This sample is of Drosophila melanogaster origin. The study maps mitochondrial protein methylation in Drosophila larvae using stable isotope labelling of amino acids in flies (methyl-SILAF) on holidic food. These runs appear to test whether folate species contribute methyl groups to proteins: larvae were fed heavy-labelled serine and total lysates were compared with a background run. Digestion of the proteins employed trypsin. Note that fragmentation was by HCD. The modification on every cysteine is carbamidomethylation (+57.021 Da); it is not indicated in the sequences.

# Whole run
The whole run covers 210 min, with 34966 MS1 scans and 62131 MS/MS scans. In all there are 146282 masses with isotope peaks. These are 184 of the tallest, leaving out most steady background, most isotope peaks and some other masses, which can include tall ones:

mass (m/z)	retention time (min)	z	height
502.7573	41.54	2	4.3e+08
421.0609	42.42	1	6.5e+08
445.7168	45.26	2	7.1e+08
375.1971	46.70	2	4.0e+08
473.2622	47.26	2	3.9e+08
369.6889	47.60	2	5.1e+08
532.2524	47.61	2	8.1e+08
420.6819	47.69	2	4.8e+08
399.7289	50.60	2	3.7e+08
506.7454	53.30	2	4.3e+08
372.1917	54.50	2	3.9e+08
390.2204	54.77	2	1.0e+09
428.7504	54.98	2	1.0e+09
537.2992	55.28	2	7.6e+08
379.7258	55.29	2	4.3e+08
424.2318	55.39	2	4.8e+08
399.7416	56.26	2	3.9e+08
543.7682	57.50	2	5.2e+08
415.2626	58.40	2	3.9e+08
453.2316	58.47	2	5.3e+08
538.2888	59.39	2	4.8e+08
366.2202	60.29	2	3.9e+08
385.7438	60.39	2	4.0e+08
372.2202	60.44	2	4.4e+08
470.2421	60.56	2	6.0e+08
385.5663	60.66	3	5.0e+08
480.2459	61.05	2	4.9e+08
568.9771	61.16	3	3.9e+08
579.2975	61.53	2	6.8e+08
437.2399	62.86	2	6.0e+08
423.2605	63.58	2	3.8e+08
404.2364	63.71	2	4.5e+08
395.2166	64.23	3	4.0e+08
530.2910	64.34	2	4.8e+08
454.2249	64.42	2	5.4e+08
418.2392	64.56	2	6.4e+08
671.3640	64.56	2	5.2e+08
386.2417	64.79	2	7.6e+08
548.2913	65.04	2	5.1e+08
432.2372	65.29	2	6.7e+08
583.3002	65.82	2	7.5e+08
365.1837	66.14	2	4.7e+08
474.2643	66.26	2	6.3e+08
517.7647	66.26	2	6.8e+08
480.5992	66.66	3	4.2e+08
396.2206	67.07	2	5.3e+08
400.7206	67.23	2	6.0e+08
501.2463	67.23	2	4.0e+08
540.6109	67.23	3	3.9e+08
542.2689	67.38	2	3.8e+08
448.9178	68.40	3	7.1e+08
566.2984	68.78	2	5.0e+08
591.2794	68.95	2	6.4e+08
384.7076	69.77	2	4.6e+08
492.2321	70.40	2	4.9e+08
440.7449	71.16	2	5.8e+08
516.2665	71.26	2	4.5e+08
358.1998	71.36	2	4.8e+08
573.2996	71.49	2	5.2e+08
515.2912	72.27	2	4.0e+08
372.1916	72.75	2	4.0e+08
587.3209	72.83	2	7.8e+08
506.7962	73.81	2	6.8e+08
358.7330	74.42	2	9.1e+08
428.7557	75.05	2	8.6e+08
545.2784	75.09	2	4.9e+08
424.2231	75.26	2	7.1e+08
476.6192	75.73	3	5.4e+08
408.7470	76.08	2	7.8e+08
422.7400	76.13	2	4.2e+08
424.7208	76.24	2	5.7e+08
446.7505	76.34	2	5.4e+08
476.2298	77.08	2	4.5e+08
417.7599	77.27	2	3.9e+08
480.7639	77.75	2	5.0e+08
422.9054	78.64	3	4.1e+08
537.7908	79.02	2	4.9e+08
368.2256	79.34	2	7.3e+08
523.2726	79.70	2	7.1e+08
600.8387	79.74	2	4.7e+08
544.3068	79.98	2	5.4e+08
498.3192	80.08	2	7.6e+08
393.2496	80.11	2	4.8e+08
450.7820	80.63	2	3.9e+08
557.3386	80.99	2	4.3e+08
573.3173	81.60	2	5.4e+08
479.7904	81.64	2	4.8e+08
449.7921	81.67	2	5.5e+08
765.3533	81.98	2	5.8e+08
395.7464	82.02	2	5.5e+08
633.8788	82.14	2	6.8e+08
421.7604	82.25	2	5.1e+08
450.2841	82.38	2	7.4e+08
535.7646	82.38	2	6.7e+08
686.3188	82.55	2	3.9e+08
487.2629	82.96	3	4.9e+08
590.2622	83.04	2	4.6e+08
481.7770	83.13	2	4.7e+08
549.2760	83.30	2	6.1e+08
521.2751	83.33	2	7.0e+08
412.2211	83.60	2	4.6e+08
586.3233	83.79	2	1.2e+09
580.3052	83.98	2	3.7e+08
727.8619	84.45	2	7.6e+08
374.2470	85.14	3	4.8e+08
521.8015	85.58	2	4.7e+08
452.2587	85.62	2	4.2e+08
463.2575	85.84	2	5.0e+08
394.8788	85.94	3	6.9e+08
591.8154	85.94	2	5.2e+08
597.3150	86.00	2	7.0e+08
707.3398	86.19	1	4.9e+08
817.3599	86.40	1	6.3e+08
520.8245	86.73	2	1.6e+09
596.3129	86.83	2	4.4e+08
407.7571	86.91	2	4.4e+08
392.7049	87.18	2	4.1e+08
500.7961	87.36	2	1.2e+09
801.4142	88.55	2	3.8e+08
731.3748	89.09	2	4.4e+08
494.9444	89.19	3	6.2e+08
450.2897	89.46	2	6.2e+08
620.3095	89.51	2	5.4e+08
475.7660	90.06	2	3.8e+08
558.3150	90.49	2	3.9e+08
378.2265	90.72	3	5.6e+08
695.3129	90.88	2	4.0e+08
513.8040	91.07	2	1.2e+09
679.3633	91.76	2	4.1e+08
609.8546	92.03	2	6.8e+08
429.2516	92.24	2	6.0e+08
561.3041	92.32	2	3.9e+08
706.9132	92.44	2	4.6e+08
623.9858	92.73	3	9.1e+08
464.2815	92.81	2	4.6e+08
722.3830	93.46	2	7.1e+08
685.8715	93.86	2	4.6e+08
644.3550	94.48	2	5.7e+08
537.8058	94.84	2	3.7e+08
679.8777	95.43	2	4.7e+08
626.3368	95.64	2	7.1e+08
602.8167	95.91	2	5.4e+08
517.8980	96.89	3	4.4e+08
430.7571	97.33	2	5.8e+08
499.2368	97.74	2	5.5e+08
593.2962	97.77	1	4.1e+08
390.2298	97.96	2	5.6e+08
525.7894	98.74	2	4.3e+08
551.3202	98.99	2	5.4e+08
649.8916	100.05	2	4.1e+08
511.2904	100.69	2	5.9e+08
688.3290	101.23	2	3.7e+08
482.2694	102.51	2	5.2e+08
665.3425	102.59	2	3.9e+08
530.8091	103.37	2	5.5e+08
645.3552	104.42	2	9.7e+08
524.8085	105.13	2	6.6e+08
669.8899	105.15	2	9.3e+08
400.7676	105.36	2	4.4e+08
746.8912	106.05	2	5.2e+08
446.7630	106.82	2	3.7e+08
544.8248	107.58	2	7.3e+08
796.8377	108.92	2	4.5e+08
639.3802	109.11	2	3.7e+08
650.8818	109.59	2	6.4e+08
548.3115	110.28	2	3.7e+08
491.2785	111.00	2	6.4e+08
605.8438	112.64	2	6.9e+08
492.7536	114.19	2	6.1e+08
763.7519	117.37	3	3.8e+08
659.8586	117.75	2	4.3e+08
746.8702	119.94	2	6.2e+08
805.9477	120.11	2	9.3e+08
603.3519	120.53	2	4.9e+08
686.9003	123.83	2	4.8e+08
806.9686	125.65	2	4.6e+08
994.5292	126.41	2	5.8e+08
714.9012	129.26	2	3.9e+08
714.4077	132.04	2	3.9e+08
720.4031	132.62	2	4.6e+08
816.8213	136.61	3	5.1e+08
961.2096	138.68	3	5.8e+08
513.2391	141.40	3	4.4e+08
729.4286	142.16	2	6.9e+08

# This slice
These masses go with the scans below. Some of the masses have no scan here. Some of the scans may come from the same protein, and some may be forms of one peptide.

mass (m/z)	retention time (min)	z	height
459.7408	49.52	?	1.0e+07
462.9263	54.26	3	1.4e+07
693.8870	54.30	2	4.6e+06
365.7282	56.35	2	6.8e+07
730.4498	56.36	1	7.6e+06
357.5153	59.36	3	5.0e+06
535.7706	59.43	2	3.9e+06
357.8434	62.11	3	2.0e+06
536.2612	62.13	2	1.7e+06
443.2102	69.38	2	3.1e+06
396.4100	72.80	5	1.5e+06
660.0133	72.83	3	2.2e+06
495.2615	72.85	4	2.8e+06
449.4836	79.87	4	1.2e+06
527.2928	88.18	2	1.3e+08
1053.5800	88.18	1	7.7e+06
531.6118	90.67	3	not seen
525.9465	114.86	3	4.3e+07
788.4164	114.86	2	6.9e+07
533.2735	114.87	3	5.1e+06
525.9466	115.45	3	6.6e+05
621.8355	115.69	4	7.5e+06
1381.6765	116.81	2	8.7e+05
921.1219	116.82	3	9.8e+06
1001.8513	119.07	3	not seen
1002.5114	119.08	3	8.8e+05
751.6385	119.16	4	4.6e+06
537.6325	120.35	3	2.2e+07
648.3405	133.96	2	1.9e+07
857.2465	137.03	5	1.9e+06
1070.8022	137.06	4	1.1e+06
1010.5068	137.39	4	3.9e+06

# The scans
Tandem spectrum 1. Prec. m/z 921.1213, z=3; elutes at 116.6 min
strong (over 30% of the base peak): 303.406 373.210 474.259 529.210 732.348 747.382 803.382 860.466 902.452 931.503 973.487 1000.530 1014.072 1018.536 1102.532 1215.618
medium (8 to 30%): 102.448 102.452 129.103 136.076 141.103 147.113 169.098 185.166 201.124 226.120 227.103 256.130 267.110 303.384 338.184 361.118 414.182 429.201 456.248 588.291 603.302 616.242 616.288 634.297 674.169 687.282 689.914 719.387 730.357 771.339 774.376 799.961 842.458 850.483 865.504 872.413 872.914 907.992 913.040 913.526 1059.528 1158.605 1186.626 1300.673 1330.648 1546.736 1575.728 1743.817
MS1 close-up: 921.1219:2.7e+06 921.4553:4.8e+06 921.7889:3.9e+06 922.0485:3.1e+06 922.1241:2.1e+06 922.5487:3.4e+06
Rank 1: EHNGPVLIASPAGGMDIEAVAEETPEK
Probability: 99%
Protein: Succinate--CoA ligase [GDP-forming] subunit beta, mitochondrial (ScsbetaG, Q9V470)
Assignments: 147.113 y(1); 373.210 y(3); 474.259 y(4); 603.302 y(5); 732.348 y(6); 803.382 y(7); 902.452 y(8); 973.487 y(9); 1102.532 y(10); 1215.618 y(11); 1330.648 y(12); 1575.728 y(15); 1743.817 y(17); 872.413 y(17) 2+; 267.110 b(2); 634.297 b(6); 747.382 b(7); 860.466 b(8); 931.503 b(9); 1018.536 b(10); 1186.626 b(12); 1300.673 b(14); 1546.736 b(16); 129.103 y(1)-H2O; 456.248 y(4)-H2O; 616.288 b(6)-H2O; 730.357 b(7)-NH3; 842.458 b(8)-H2O; 1000.530 b(10)-H2O; 719.387 a(7); 141.103 internal PA-CO; 169.098 internal PA; 226.120 internal PAG; 227.103 internal PE; 256.130 internal ASP; 361.118 internal GGMD; 414.182 internal PAGGM; 429.201 internal DIEA; 529.210 internal PAGGMD; 872.914 y(17) 2+ isotope

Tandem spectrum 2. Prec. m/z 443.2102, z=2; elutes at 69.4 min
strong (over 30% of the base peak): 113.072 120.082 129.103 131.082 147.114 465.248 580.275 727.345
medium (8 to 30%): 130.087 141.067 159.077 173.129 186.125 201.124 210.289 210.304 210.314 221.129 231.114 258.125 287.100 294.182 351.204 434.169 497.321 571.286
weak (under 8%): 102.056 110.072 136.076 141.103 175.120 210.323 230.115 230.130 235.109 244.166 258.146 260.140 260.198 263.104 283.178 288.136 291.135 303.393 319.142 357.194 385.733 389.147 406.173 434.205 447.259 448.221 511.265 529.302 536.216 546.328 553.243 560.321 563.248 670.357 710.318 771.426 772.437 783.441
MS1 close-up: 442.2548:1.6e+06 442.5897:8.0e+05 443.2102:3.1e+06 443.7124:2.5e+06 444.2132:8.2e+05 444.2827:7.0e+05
Rank 1: GTFDNGFK
Probability: 99%
Protein: Succinate--CoA ligase [GDP-forming] subunit beta, mitochondrial (ScsbetaG, Q9V470)
Assignments: 147.114 y(1); 294.182 y(2); 351.204 y(3); 465.248 y(4); 580.275 y(5); 727.345 y(6); 159.077 b(2); 129.103 y(1)-H2O; 130.087 y(1)-NH3; 448.221 y(4)-NH3; 563.248 y(5)-NH3; 710.318 y(6)-NH3; 141.067 b(2)-H2O; 288.136 b(3)-H2O; 131.082 a(2); 434.205 precursor-H2O 2+; 235.109 internal FD-CO; 263.104 internal FD; 287.100 internal DNG; 319.142 internal NGF; 434.169 internal FDNG; 120.082 immonium F

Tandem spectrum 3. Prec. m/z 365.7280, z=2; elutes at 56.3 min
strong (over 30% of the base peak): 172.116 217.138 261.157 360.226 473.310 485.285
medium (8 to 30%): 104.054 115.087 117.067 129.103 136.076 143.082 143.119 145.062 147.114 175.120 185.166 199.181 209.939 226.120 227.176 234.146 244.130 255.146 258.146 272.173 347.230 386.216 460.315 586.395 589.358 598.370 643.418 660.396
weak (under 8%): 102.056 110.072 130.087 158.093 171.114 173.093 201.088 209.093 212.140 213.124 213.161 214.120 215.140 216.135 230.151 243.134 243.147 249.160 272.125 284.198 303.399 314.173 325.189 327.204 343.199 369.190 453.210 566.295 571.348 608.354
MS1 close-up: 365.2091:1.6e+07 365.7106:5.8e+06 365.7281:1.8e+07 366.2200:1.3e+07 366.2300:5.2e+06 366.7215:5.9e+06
Rank 1: SGILVNK
Probability: 99%
Protein: Succinate--CoA ligase [GDP-forming] subunit beta, mitochondrial (ScsbetaG, Q9V470)
Assignments: 147.114 y(1); 261.157 y(2); 360.226 y(3); 473.310 y(4); 586.395 y(5); 643.418 y(6); 145.062 b(2); 258.146 b(3); 129.103 y(1)-H2O; 130.087 y(1)-NH3; 243.147 y(2)-H2O; 244.130 y(2)-NH3; 343.199 y(3)-NH3; 117.067 a(2); 230.151 a(3); 284.198 internal GIL; 327.204 internal LVN

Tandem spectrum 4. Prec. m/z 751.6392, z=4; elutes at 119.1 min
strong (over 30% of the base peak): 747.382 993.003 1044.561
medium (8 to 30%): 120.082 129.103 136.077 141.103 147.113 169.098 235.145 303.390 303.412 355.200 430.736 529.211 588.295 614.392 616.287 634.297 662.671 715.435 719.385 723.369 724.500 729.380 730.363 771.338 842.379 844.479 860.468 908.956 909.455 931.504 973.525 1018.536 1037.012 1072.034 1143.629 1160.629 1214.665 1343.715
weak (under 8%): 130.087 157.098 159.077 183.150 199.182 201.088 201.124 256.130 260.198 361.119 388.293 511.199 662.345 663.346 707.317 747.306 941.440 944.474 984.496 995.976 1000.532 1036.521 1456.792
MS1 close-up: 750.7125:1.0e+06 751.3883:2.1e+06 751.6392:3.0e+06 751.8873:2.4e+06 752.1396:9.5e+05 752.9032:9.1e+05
Rank 1: EHNGPVLIASPAGGMDIEAVAEETPEKIK at M+1
Probability: 99%
Protein: Succinate--CoA ligase [GDP-forming] subunit beta, mitochondrial (ScsbetaG, Q9V470)
Assignments: 147.113 y(1); 260.198 y(2); 388.293 y(3); 614.392 y(5); 715.435 y(6); 844.479 y(7); 973.525 y(8); 1044.561 y(9); 1143.629 y(10); 1214.665 y(11); 1343.715 y(12); 1456.792 y(13); 908.956 y(17) 2+; 944.474 y(18) 2+; 993.003 y(19) 2+; 1036.521 y(20) 2+; 1072.034 y(21) 2+; 634.297 b(6); 747.382 b(7); 860.468 b(8); 430.736 b(8) 2+; 931.504 b(9); 1018.536 b(10); 129.103 y(1)-H2O; 130.087 y(1)-NH3; 984.496 y(19)-NH3 2+; 616.287 b(6)-H2O; 1000.532 b(10)-H2O; 719.385 a(7); 141.103 internal PA-CO; 159.077 internal AS; 169.098 internal PA; 201.088 internal EA; 256.130 internal ASP; 355.200 internal PEK; 361.119 internal GGMD; 529.211 internal PAGGMD; 909.455 y(17) 2+ isotope

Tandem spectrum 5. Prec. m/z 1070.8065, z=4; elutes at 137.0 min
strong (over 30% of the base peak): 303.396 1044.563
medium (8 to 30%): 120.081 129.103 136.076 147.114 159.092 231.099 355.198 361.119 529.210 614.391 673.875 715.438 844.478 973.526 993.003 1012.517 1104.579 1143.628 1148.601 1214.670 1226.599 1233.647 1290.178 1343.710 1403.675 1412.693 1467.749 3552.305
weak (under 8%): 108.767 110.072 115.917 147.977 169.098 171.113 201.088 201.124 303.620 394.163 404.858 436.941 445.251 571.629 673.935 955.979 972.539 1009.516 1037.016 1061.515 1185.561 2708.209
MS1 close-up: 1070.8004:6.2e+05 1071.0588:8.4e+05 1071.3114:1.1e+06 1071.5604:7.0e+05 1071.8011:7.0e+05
Rank 1: ETYLCILLDREHNGPVLIASPAGGMDIEAVAEETPEKIK at M+1
Probability: 90%
Protein: Succinate--CoA ligase [GDP-forming] subunit beta, mitochondrial (ScsbetaG, Q9V470)
Assignments: 147.114 y(1); 614.391 y(5); 715.438 y(6); 844.478 y(7); 973.526 y(8); 1044.563 y(9); 1143.628 y(10); 1214.670 y(11); 1343.710 y(12); 993.003 y(19) 2+; 231.099 b(2); 394.163 b(3); 955.979 b(16) 2+; 1012.517 b(17) 2+; 1104.579 b(19) 2+; 129.103 y(1)-H2O; 1403.675 b(26)-NH3 2+; 169.098 internal PA; 171.113 internal AV; 201.088 internal EA; 355.198 internal PEK; 361.119 internal GGMD; 529.210 internal PAGGMD; 110.072 immonium H; 136.076 immonium Y

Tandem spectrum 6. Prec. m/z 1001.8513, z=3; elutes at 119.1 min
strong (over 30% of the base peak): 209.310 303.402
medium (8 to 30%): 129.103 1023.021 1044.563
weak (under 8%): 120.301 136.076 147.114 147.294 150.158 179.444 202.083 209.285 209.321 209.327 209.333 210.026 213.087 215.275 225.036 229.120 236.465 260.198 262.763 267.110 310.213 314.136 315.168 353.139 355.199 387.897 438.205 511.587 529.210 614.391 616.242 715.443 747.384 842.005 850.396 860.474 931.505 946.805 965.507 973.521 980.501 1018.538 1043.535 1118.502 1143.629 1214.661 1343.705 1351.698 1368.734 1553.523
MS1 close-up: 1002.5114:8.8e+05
Rank 1: EHNGPVLIASPAGGMDIEAVAEETPEKIK at M+1
Probability: 99%
Protein: Succinate--CoA ligase [GDP-forming] subunit beta, mitochondrial (ScsbetaG, Q9V470)
Assignments: 147.114 y(1); 260.198 y(2); 614.391 y(5); 715.443 y(6); 973.521 y(8); 1044.563 y(9); 1143.629 y(10); 1214.661 y(11); 1343.705 y(12); 267.110 b(2); 747.384 b(7); 860.474 b(8); 931.505 b(9); 1018.538 b(10); 129.103 y(1)-H2O; 310.213 internal PVL; 355.199 internal PEK; 529.210 internal PAGGMD

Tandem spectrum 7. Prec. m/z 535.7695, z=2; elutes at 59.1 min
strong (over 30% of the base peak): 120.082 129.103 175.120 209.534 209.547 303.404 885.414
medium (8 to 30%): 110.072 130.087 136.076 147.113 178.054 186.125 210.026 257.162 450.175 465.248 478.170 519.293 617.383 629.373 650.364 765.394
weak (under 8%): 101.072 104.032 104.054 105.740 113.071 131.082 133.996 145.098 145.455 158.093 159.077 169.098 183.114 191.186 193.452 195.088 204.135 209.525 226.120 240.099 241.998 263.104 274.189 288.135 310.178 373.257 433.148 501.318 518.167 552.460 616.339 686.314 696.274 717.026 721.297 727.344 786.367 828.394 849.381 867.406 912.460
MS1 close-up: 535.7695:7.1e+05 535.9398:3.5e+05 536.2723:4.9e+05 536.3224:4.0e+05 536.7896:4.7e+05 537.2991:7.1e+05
Relative to scan 2, the neutral mass is about 185.12 Da heavier. Recurring here: that scan's y(1), y(4) and y(6).
Rank 1: GKGTFDNGFK
Probability: 99%
Protein: Succinate--CoA ligase [GDP-forming] subunit beta, mitochondrial (ScsbetaG, Q9V470)
Assignments: 147.113 y(1); 465.248 y(4); 727.344 y(6); 828.394 y(7); 885.414 y(8); 186.125 b(2); 129.103 y(1)-H2O; 130.087 y(1)-NH3; 867.406 y(8)-H2O; 169.098 b(2)-NH3; 226.120 b(3)-NH3; 120.082 immonium F

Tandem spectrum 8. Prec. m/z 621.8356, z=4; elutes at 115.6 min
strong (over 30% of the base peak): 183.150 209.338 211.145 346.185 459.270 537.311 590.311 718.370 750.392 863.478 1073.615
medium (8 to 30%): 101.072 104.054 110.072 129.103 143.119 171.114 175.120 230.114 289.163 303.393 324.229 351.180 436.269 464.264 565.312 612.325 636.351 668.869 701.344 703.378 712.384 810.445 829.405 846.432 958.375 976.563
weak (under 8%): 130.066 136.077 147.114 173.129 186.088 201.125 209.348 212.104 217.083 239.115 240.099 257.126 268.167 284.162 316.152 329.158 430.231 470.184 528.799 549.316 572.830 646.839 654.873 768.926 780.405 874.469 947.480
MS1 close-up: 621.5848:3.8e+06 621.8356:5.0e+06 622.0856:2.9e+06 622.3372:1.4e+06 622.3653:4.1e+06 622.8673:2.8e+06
Rank 1: GGVHITTNKSEVLSLTQQMIGNR at M+1
Probability: 99%
Protein: Succinate--CoA ligase [GDP-forming] subunit beta, mitochondrial (ScsbetaG, Q9V470)
Assignments: 175.120 y(1); 289.163 y(2); 346.185 y(3); 459.270 y(4); 590.311 y(5); 718.370 y(6); 846.432 y(7); 947.480 y(8); 351.180 b(4); 464.264 b(5); 565.312 b(6); 780.405 b(8); 612.325 b(12) 2+; 668.869 b(13) 2+; 712.384 b(14) 2+; 768.926 b(15) 2+; 329.158 y(3)-NH3; 701.344 y(6)-NH3; 829.405 y(7)-NH3; 703.378 b(14)-H2O 2+; 810.445 b(16)-H2O 2+; 874.469 b(17)-H2O 2+; 436.269 a(5); 143.119 internal IG-CO; 171.114 internal IG; 173.129 internal LS-CO; 201.125 internal LS; 212.104 internal TQ-H2O; 217.083 internal SE; 230.114 internal TQ; 257.126 internal QQ; 316.152 internal SEV; 430.231 internal ITTN; 101.072 immonium Q; 104.054 immonium M; 110.072 immonium H

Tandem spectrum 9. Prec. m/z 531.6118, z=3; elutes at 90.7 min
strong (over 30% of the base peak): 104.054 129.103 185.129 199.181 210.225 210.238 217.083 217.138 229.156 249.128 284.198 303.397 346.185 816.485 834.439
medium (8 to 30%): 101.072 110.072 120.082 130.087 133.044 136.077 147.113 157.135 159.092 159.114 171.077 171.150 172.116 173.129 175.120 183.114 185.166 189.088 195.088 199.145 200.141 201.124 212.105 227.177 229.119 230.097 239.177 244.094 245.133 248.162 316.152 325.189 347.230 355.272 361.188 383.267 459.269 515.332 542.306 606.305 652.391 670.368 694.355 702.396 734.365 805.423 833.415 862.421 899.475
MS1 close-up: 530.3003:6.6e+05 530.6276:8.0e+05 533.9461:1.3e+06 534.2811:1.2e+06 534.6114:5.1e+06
Rank 1: SEVLSLTQQM[Oxidation]IGNR at M+1
Probability: 99%
Protein: Succinate--CoA ligase [GDP-forming] subunit beta, mitochondrial (ScsbetaG, Q9V470)
Assignments: 175.120 y(1); 346.185 y(3); 459.269 y(4); 606.305 y(5); 734.365 y(6); 862.421 y(7); 217.083 b(2); 316.152 b(3); 542.306 y(5)-CH4SO; 670.368 y(6)-CH4SO; 899.475 y(8)-CH4SO; 189.088 a(2); 101.072 immonium Q; 104.054 immonium M

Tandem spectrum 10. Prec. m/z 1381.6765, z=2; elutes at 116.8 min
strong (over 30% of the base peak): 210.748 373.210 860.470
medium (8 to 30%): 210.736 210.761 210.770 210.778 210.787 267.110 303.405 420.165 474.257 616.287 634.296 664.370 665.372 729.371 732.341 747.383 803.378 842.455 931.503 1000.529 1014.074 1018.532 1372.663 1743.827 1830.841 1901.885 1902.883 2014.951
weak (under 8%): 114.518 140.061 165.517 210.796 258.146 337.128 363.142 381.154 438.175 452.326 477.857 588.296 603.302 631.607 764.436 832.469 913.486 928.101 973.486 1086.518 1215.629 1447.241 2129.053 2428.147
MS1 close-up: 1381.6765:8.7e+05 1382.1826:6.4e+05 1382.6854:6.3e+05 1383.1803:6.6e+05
Rank 1: EHNGPVLIASPAGGMDIEAVAEETPEK at M+1
Probability: 99%
Protein: Succinate--CoA ligase [GDP-forming] subunit beta, mitochondrial (ScsbetaG, Q9V470)
Assignments: 373.210 y(3); 474.257 y(4); 603.302 y(5); 732.341 y(6); 803.378 y(7); 973.486 y(9); 1215.629 y(11); 1743.827 y(17); 1830.841 y(18); 1901.885 y(19); 2014.951 y(20); 267.110 b(2); 381.154 b(3); 438.175 b(4); 634.296 b(6); 747.383 b(7); 860.470 b(8); 931.503 b(9); 1018.532 b(10); 258.146 y(2)-H2O; 363.142 b(3)-H2O; 420.165 b(4)-H2O; 616.287 b(6)-H2O; 729.371 b(7)-H2O; 842.455 b(8)-H2O; 913.486 b(9)-H2O; 1000.529 b(10)-H2O; 832.469 a(8); 1372.663 precursor-NH3 2+; 1902.883 y(19) isotope

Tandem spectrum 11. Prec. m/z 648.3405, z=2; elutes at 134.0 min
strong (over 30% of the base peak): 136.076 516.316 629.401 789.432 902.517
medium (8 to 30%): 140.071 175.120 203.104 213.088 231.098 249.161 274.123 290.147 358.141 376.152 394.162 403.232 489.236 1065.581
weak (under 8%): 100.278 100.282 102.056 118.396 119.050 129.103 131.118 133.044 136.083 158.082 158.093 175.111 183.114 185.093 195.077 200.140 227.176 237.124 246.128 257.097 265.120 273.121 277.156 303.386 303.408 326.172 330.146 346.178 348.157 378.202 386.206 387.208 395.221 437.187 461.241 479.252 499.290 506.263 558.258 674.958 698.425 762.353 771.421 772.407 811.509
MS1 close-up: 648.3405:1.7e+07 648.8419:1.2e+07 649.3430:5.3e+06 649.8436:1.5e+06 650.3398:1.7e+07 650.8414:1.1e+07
Rank 1: ETYLCILLDR
Probability: 99%
Protein: Succinate--CoA ligase [GDP-forming] subunit beta, mitochondrial (ScsbetaG, Q9V470)
Assignments: 175.120 y(1); 290.147 y(2); 403.232 y(3); 516.316 y(4); 629.401 y(5); 789.432 y(6); 395.221 y(6) 2+; 902.517 y(7); 1065.581 y(8); 231.098 b(2); 394.162 b(3); 158.093 y(1)-NH3; 273.121 y(2)-NH3; 386.206 y(3)-NH3; 499.290 y(4)-NH3; 771.421 y(6)-H2O; 772.407 y(6)-NH3; 213.088 b(2)-H2O; 376.152 b(3)-H2O; 489.236 b(4)-H2O; 762.353 b(6)-H2O; 102.056 a(1); 203.104 a(2); 227.176 internal IL; 237.124 internal TY-CO; 246.128 internal LC-CO; 249.161 internal YL-CO; 265.120 internal TY; 274.123 internal LC; 277.156 internal YL; 378.202 internal TYL; 387.208 internal LCI; 437.187 internal YLC; 133.044 immonium C(cam); 136.076 immonium Y

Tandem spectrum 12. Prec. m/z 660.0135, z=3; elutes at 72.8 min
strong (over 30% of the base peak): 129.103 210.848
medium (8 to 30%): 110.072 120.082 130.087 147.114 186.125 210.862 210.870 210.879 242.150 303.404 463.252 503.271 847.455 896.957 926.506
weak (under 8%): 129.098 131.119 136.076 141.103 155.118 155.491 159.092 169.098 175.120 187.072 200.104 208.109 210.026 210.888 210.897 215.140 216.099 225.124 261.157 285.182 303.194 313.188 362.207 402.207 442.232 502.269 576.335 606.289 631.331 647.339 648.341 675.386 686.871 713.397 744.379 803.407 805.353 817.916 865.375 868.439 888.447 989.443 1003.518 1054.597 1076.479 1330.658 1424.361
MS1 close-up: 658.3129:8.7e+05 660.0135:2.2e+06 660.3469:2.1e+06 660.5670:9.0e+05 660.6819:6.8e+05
Rank 1: GKGTFDNGFKGGVHITTNK
Probability: 99%
Protein: Succinate--CoA ligase [GDP-forming] subunit beta, mitochondrial (ScsbetaG, Q9V470)
Assignments: 147.114 y(1); 261.157 y(2); 362.207 y(3); 463.252 y(4); 576.335 y(5); 713.397 y(6); 926.506 y(9); 1054.597 y(10); 686.871 y(13) 2+; 744.379 y(14) 2+; 817.916 y(15) 2+; 868.439 y(16) 2+; 896.957 y(17) 2+; 186.125 b(2); 606.289 b(6); 129.103 y(1)-H2O; 130.087 y(1)-NH3; 888.447 y(17)-NH3 2+; 169.098 b(2)-NH3; 110.072 immonium H; 120.082 immonium F

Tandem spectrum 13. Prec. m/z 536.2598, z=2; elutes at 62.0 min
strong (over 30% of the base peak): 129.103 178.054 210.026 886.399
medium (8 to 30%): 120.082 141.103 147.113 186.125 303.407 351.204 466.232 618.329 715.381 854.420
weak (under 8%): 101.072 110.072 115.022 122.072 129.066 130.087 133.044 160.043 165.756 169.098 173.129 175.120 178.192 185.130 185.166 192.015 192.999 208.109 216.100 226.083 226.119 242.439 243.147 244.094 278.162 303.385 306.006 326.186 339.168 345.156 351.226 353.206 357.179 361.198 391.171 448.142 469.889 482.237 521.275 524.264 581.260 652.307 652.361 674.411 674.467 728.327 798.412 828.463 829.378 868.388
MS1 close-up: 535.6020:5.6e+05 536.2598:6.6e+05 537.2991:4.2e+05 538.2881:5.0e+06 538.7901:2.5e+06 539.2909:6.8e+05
Relative to scan 7, the neutral mass is about 0.98 Da heavier. Shared peaks include that scan's b(2) and y(1). Shifted by that mass: that scan's y(4) to 466.232, y(6) to 728.327, y(7) to 829.378, y(8) to 886.399.
Rank 1: GKGTFDN[Deamidated]GFK
Probability: 99%
Protein: Succinate--CoA ligase [GDP-forming] subunit beta, mitochondrial (ScsbetaG, Q9V470)
Assignments: 147.113 y(1); 351.204 y(3); 466.232 y(4); 581.260 y(5); 728.327 y(6); 829.378 y(7); 886.399 y(8); 186.125 b(2); 243.147 b(3); 129.103 y(1)-H2O; 130.087 y(1)-NH3; 868.388 y(8)-H2O; 169.098 b(2)-NH3; 226.119 b(3)-NH3; 326.186 b(4)-H2O; 120.082 immonium F

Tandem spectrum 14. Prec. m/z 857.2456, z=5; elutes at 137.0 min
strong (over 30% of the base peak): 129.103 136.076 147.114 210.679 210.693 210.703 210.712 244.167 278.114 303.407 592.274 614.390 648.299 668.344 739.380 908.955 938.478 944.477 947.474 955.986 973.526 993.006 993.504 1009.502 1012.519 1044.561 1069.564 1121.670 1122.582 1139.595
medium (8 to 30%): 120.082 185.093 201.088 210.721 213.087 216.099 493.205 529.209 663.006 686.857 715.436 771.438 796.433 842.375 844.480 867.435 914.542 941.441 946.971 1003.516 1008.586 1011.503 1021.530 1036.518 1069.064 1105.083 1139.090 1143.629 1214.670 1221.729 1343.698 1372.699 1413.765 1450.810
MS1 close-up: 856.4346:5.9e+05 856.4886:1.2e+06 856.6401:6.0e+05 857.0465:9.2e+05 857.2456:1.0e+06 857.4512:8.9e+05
Rank 1: ETYLCILLDREHNGPVLIASPAGGMDIEAVAEETPEKIK at M+3
Probability: 90%
Protein: Succinate--CoA ligase [GDP-forming] subunit beta, mitochondrial (ScsbetaG, Q9V470)
Assignments: 147.114 y(1); 614.390 y(5); 715.436 y(6); 844.480 y(7); 973.526 y(8); 1044.561 y(9); 1143.629 y(10); 1214.670 y(11); 1343.698 y(12); 908.955 y(17) 2+; 944.477 y(18) 2+; 993.006 y(19) 2+; 1036.518 y(20) 2+; 955.986 b(16) 2+; 1012.519 b(17) 2+; 1069.064 b(18) 2+; 129.103 y(1)-H2O; 213.087 b(2)-H2O; 946.971 b(16)-H2O 2+; 947.474 b(16)-NH3 2+; 1003.516 b(17)-H2O 2+; 1139.090 b(20)-H2O 2+; 1139.595 b(20)-NH3 2+; 529.209 internal PAGGMD; 136.076 immonium Y; 993.504 y(19) 2+ isotope; 1069.564 b(18) 2+ isotope

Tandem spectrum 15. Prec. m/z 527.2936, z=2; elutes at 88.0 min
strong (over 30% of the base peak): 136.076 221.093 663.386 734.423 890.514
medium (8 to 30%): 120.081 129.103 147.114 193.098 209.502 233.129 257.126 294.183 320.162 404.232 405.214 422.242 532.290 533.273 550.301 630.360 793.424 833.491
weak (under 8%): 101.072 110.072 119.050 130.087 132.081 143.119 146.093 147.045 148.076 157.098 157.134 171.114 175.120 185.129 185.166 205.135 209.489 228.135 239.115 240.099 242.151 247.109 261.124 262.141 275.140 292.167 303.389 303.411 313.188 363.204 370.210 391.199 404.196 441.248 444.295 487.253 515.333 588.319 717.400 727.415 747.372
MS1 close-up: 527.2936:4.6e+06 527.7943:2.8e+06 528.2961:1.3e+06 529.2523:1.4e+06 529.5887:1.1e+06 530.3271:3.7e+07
Rank 1: YGVAIQQFK
Probability: 99%
Protein: Succinate--CoA ligase [GDP-forming] subunit beta, mitochondrial (ScsbetaG, Q9V470)
Assignments: 147.114 y(1); 294.183 y(2); 422.242 y(3); 550.301 y(4); 663.386 y(5); 734.423 y(6); 833.491 y(7); 890.514 y(8); 221.093 b(2); 320.162 b(3); 391.199 b(4); 129.103 y(1)-H2O; 130.087 y(1)-NH3; 404.232 y(3)-H2O; 405.214 y(3)-NH3; 532.290 y(4)-H2O; 533.273 y(4)-NH3; 717.400 y(6)-NH3; 193.098 a(2); 292.167 a(3); 363.204 a(4); 143.119 internal VA-CO; 157.098 internal GV; 157.134 internal AI-CO; 171.114 internal VA; 185.129 internal AI; 228.135 internal GVA; 242.151 internal IQ; 257.126 internal QQ; 313.188 internal AIQ; 370.210 internal IQQ; 404.196 internal QQF; 441.248 internal AIQQ; 101.072 immonium Q; 120.081 immonium F; 136.076 immonium Y

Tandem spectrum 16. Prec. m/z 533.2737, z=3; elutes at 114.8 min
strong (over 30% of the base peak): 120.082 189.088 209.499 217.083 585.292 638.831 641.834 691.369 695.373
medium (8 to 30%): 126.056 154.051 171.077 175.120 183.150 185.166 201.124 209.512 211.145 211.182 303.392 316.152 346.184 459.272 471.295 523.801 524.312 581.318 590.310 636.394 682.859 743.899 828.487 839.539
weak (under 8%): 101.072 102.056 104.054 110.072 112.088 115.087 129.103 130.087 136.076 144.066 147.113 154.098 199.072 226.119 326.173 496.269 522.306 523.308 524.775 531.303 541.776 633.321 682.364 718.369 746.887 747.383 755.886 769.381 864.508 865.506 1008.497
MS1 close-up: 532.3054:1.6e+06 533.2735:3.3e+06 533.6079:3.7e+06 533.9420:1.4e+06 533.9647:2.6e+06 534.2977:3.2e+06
Rank 1: none found

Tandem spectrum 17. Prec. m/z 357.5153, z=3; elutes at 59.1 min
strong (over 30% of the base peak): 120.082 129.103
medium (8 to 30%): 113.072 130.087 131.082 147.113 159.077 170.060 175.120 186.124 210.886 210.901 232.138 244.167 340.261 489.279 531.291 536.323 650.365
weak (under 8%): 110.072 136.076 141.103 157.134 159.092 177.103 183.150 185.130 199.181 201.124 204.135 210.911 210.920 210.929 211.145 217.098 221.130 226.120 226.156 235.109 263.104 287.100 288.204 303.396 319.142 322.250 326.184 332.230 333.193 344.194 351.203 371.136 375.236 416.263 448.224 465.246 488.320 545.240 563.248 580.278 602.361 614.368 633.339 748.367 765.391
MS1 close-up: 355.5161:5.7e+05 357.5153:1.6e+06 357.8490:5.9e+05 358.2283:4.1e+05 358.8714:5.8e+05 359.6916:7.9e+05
Same neutral mass as scan 7, in a different charge state and at about the same time. Recurring here: that scan's b(2), y(1) and y(4).
Rank 1: GKGTFDNGFK
Probability: 99%
Protein: Succinate--CoA ligase [GDP-forming] subunit beta, mitochondrial (ScsbetaG, Q9V470)
Assignments: 147.113 y(1); 351.203 y(3); 465.246 y(4); 580.278 y(5); 186.124 b(2); 344.194 b(4); 129.103 y(1)-H2O; 130.087 y(1)-NH3; 333.193 y(3)-H2O; 448.224 y(4)-NH3; 563.248 y(5)-NH3; 226.120 b(3)-NH3; 113.072 b(3)-H2O 2+; 326.184 b(4)-H2O; 287.100 internal DNG; 319.142 internal NGF; 120.082 immonium F

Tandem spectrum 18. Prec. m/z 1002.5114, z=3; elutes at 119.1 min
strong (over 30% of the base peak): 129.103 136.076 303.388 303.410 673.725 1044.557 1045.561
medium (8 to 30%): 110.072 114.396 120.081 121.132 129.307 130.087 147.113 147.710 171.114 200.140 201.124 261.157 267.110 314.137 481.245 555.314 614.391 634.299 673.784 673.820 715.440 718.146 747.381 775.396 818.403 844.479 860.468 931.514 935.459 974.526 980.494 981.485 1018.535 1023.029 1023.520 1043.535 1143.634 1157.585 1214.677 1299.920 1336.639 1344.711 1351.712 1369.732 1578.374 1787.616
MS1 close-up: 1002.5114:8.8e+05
Rank 1: EHNGPVLIASPAGGMDIEAVAEETPEKIK at M+3
Probability: 90%
Protein: Succinate--CoA ligase [GDP-forming] subunit beta, mitochondrial (ScsbetaG, Q9V470)
Assignments: 147.113 y(1); 614.391 y(5); 715.440 y(6); 844.479 y(7); 1044.557 y(9); 1143.634 y(10); 1214.677 y(11); 267.110 b(2); 634.299 b(6); 747.381 b(7); 860.468 b(8); 931.514 b(9); 1018.535 b(10); 129.103 y(1)-H2O; 130.087 y(1)-NH3; 935.459 y(18)-H2O 2+; 110.072 immonium H; 1045.561 y(9) isotope

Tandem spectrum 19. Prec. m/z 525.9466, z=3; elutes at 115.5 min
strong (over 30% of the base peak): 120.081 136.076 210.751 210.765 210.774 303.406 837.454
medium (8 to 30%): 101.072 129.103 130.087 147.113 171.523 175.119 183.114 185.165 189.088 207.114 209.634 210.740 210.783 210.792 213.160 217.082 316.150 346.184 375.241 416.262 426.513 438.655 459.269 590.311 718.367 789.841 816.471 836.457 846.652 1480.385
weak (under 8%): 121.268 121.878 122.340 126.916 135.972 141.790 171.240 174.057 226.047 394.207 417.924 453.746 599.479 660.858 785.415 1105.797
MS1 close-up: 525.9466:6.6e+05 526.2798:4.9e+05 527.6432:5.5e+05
Rank 1: SEVLSLTQQMIGNR
Probability: 90%
Protein: Succinate--CoA ligase [GDP-forming] subunit beta, mitochondrial (ScsbetaG, Q9V470)
Assignments: 175.119 y(1); 346.184 y(3); 459.269 y(4); 590.311 y(5); 718.367 y(6); 217.082 b(2); 316.150 b(3); 189.088 a(2); 101.072 immonium Q

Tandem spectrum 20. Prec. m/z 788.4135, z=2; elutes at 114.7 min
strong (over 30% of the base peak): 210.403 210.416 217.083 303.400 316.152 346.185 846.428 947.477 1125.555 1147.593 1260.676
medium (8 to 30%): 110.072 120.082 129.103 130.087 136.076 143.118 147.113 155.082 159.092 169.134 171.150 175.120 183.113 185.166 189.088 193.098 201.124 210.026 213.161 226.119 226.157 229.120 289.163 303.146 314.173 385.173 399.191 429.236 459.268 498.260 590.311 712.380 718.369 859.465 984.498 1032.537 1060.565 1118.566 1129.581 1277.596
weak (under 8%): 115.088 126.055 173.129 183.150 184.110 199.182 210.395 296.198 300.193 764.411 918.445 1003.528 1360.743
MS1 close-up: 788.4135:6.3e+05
The same neutral mass as scan 19, in a different charge state. The peaks in common include that scan's b(2), b(3), y(1), y(3), y(4), y(5) and y(6).
Rank 1: SEVLSLTQQMIGNR
Probability: 99%
Protein: Succinate--CoA ligase [GDP-forming] subunit beta, mitochondrial (ScsbetaG, Q9V470)
Assignments: 175.120 y(1); 289.163 y(2); 346.185 y(3); 459.268 y(4); 590.311 y(5); 718.369 y(6); 846.428 y(7); 947.477 y(8); 1060.565 y(9); 1147.593 y(10); 1260.676 y(11); 217.083 b(2); 316.152 b(3); 429.236 b(4); 1129.581 y(10)-H2O; 498.260 b(5)-H2O; 189.088 a(2); 173.129 internal LS-CO; 183.113 internal LS-H2O; 185.166 internal VL-CO; 201.124 internal LS; 213.161 internal VL; 229.120 internal EV; 300.193 internal VLS

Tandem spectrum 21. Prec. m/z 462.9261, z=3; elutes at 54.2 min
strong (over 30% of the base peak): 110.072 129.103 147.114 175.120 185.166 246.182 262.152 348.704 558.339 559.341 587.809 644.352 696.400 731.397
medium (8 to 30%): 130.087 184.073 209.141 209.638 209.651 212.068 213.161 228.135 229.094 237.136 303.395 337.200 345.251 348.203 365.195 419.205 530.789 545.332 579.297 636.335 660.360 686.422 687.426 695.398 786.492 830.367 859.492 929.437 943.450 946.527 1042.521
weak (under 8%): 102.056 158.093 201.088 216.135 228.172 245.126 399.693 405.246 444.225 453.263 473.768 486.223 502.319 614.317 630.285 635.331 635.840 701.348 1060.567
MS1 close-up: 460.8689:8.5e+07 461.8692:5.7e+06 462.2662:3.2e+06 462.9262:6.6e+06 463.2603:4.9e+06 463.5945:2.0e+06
Rank 1: VLNNSKADAEVVK
Probability: 99%
Protein: Succinate--CoA ligase [GDP-forming] subunit beta, mitochondrial (ScsbetaG, Q9V470)
Assignments: 147.114 y(1); 246.182 y(2); 345.251 y(3); 545.332 y(5); 660.360 y(6); 731.397 y(7); 859.492 y(8); 946.527 y(9); 473.768 y(9) 2+; 1060.567 y(10); 530.789 y(10) 2+; 587.809 y(11) 2+; 644.352 y(12) 2+; 213.161 b(2); 1042.521 b(10); 129.103 y(1)-H2O; 130.087 y(1)-NH3; 228.172 y(2)-H2O; 579.297 y(11)-NH3 2+; 635.840 y(12)-NH3 2+; 185.166 a(2); 201.088 internal AE; 216.135 internal SK; 228.135 internal LN; 229.094 internal NN; 444.225 internal NNSK; 102.056 immonium E

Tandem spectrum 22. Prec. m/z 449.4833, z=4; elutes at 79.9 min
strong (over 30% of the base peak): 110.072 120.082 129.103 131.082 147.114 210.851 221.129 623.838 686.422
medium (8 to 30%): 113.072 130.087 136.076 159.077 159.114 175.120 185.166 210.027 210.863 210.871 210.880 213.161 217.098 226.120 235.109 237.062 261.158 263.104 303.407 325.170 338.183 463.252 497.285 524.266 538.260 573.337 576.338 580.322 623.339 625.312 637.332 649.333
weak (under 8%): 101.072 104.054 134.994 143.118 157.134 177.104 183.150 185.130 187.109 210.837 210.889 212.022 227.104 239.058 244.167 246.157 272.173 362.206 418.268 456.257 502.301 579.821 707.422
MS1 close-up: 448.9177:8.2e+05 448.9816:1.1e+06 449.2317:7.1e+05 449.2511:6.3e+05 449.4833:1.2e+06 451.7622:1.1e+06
Rank 1: GTFDNGFKGGVHITTNK at M+2
Probability: 85%
Protein: Succinate--CoA ligase [GDP-forming] subunit beta, mitochondrial (ScsbetaG, Q9V470)
Assignments: 147.114 y(1); 261.158 y(2); 131.082 y(2) 2+; 362.206 y(3); 463.252 y(4); 576.338 y(5); 159.077 b(2); 129.103 y(1)-H2O; 130.087 y(1)-NH3; 110.072 immonium H; 120.082 immonium F

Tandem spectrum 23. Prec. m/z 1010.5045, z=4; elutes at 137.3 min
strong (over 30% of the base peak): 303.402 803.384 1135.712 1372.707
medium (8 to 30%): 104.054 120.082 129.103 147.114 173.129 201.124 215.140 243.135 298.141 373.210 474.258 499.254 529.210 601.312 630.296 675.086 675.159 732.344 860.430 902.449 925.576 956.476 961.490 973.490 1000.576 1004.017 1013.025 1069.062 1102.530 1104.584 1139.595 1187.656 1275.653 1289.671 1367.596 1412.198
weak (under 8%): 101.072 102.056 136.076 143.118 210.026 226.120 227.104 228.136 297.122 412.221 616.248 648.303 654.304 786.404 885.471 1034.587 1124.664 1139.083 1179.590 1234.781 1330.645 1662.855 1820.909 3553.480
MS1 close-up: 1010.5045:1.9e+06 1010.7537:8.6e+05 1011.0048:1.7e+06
Rank 1: ETYLCILLDREHNGPVLIASPAGGMDIEAVAEETPEK at M+1
Probability: 60%
Runners-up: ETYLCILLDREHN[Deamidated]GPVLIASPAGGMDIEAVAEETPEK (confidence 15%)
Protein: Succinate--CoA ligase [GDP-forming] subunit beta, mitochondrial (ScsbetaG, Q9V470), if the peptide is right
Assignments (first sequence): 147.114 y(1); 373.210 y(3); 474.258 y(4); 732.344 y(6); 803.384 y(7); 902.449 y(8); 973.490 y(9); 1102.530 y(10); 1330.645 y(12); 1069.062 b(18) 2+; 1104.584 b(19) 2+; 1412.198 b(26) 2+; 129.103 y(1)-H2O; 1004.017 b(17)-NH3 2+; 1139.595 b(20)-NH3 2+; 102.056 a(1); 226.120 internal PAG; 529.210 internal PAGGMD; 104.054 immonium M; 136.076 immonium Y

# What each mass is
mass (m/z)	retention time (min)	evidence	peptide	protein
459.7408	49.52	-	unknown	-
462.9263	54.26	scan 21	VLNNSKADAEVVK	ScsbetaG
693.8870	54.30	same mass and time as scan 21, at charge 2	VLNNSKADAEVVK	ScsbetaG
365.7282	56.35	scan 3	SGILVNK	ScsbetaG
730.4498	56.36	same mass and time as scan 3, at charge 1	SGILVNK	ScsbetaG
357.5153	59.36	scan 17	GKGTFDNGFK	ScsbetaG
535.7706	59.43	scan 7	GKGTFDNGFK	ScsbetaG
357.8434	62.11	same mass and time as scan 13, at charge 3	GKGTFDN[Deamidated]GFK	ScsbetaG
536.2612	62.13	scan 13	GKGTFDN[Deamidated]GFK	ScsbetaG
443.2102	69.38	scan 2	GTFDNGFK	ScsbetaG
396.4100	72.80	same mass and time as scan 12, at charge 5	GKGTFDNGFKGGVHITTNK	ScsbetaG
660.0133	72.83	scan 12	GKGTFDNGFKGGVHITTNK	ScsbetaG
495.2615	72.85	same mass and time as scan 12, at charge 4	GKGTFDNGFKGGVHITTNK	ScsbetaG
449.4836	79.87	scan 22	GTFDNGFKGGVHITTNK at M+2	ScsbetaG
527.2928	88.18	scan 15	YGVAIQQFK	ScsbetaG
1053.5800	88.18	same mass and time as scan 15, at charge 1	YGVAIQQFK	ScsbetaG
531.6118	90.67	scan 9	SEVLSLTQQM[Oxidation]IGNR at M+1	ScsbetaG
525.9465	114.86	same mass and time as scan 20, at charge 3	SEVLSLTQQMIGNR	ScsbetaG
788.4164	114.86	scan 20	SEVLSLTQQMIGNR	ScsbetaG
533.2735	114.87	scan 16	unknown	-
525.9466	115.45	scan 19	SEVLSLTQQMIGNR	ScsbetaG
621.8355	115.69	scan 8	GGVHITTNKSEVLSLTQQMIGNR at M+1	ScsbetaG
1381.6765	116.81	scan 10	EHNGPVLIASPAGGMDIEAVAEETPEK at M+1	ScsbetaG
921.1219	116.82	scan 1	EHNGPVLIASPAGGMDIEAVAEETPEK	ScsbetaG
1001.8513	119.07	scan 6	EHNGPVLIASPAGGMDIEAVAEETPEKIK at M+1	ScsbetaG
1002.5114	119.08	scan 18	EHNGPVLIASPAGGMDIEAVAEETPEKIK at M+3	ScsbetaG
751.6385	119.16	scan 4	EHNGPVLIASPAGGMDIEAVAEETPEKIK at M+1	ScsbetaG
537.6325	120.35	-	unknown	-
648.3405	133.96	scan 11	ETYLCILLDR	ScsbetaG
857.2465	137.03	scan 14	ETYLCILLDREHNGPVLIASPAGGMDIEAVAEETPEKIK at M+3	ScsbetaG
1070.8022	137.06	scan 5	ETYLCILLDREHNGPVLIASPAGGMDIEAVAEETPEKIK at M+1	ScsbetaG
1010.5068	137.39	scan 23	ETYLCILLDREHNGPVLIASPAGGMDIEAVAEETPEK at M+1 (uncertain)	ScsbetaG, if the peptide is right

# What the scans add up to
- Scans 1, 2, 3, 4, 5, 6, 7, 8, 9, 10, 11, 12, 13, 14, 15, 17, 18, 19, 20, 21 and 22: 13 peptides of Succinate--CoA ligase [GDP-forming] subunit beta, mitochondrial (ScsbetaG, Q9V470). These scans cover residues 37-58, 77-109, 118-124 and 136-174 of its 416 residues. Scan 23 may belong here too.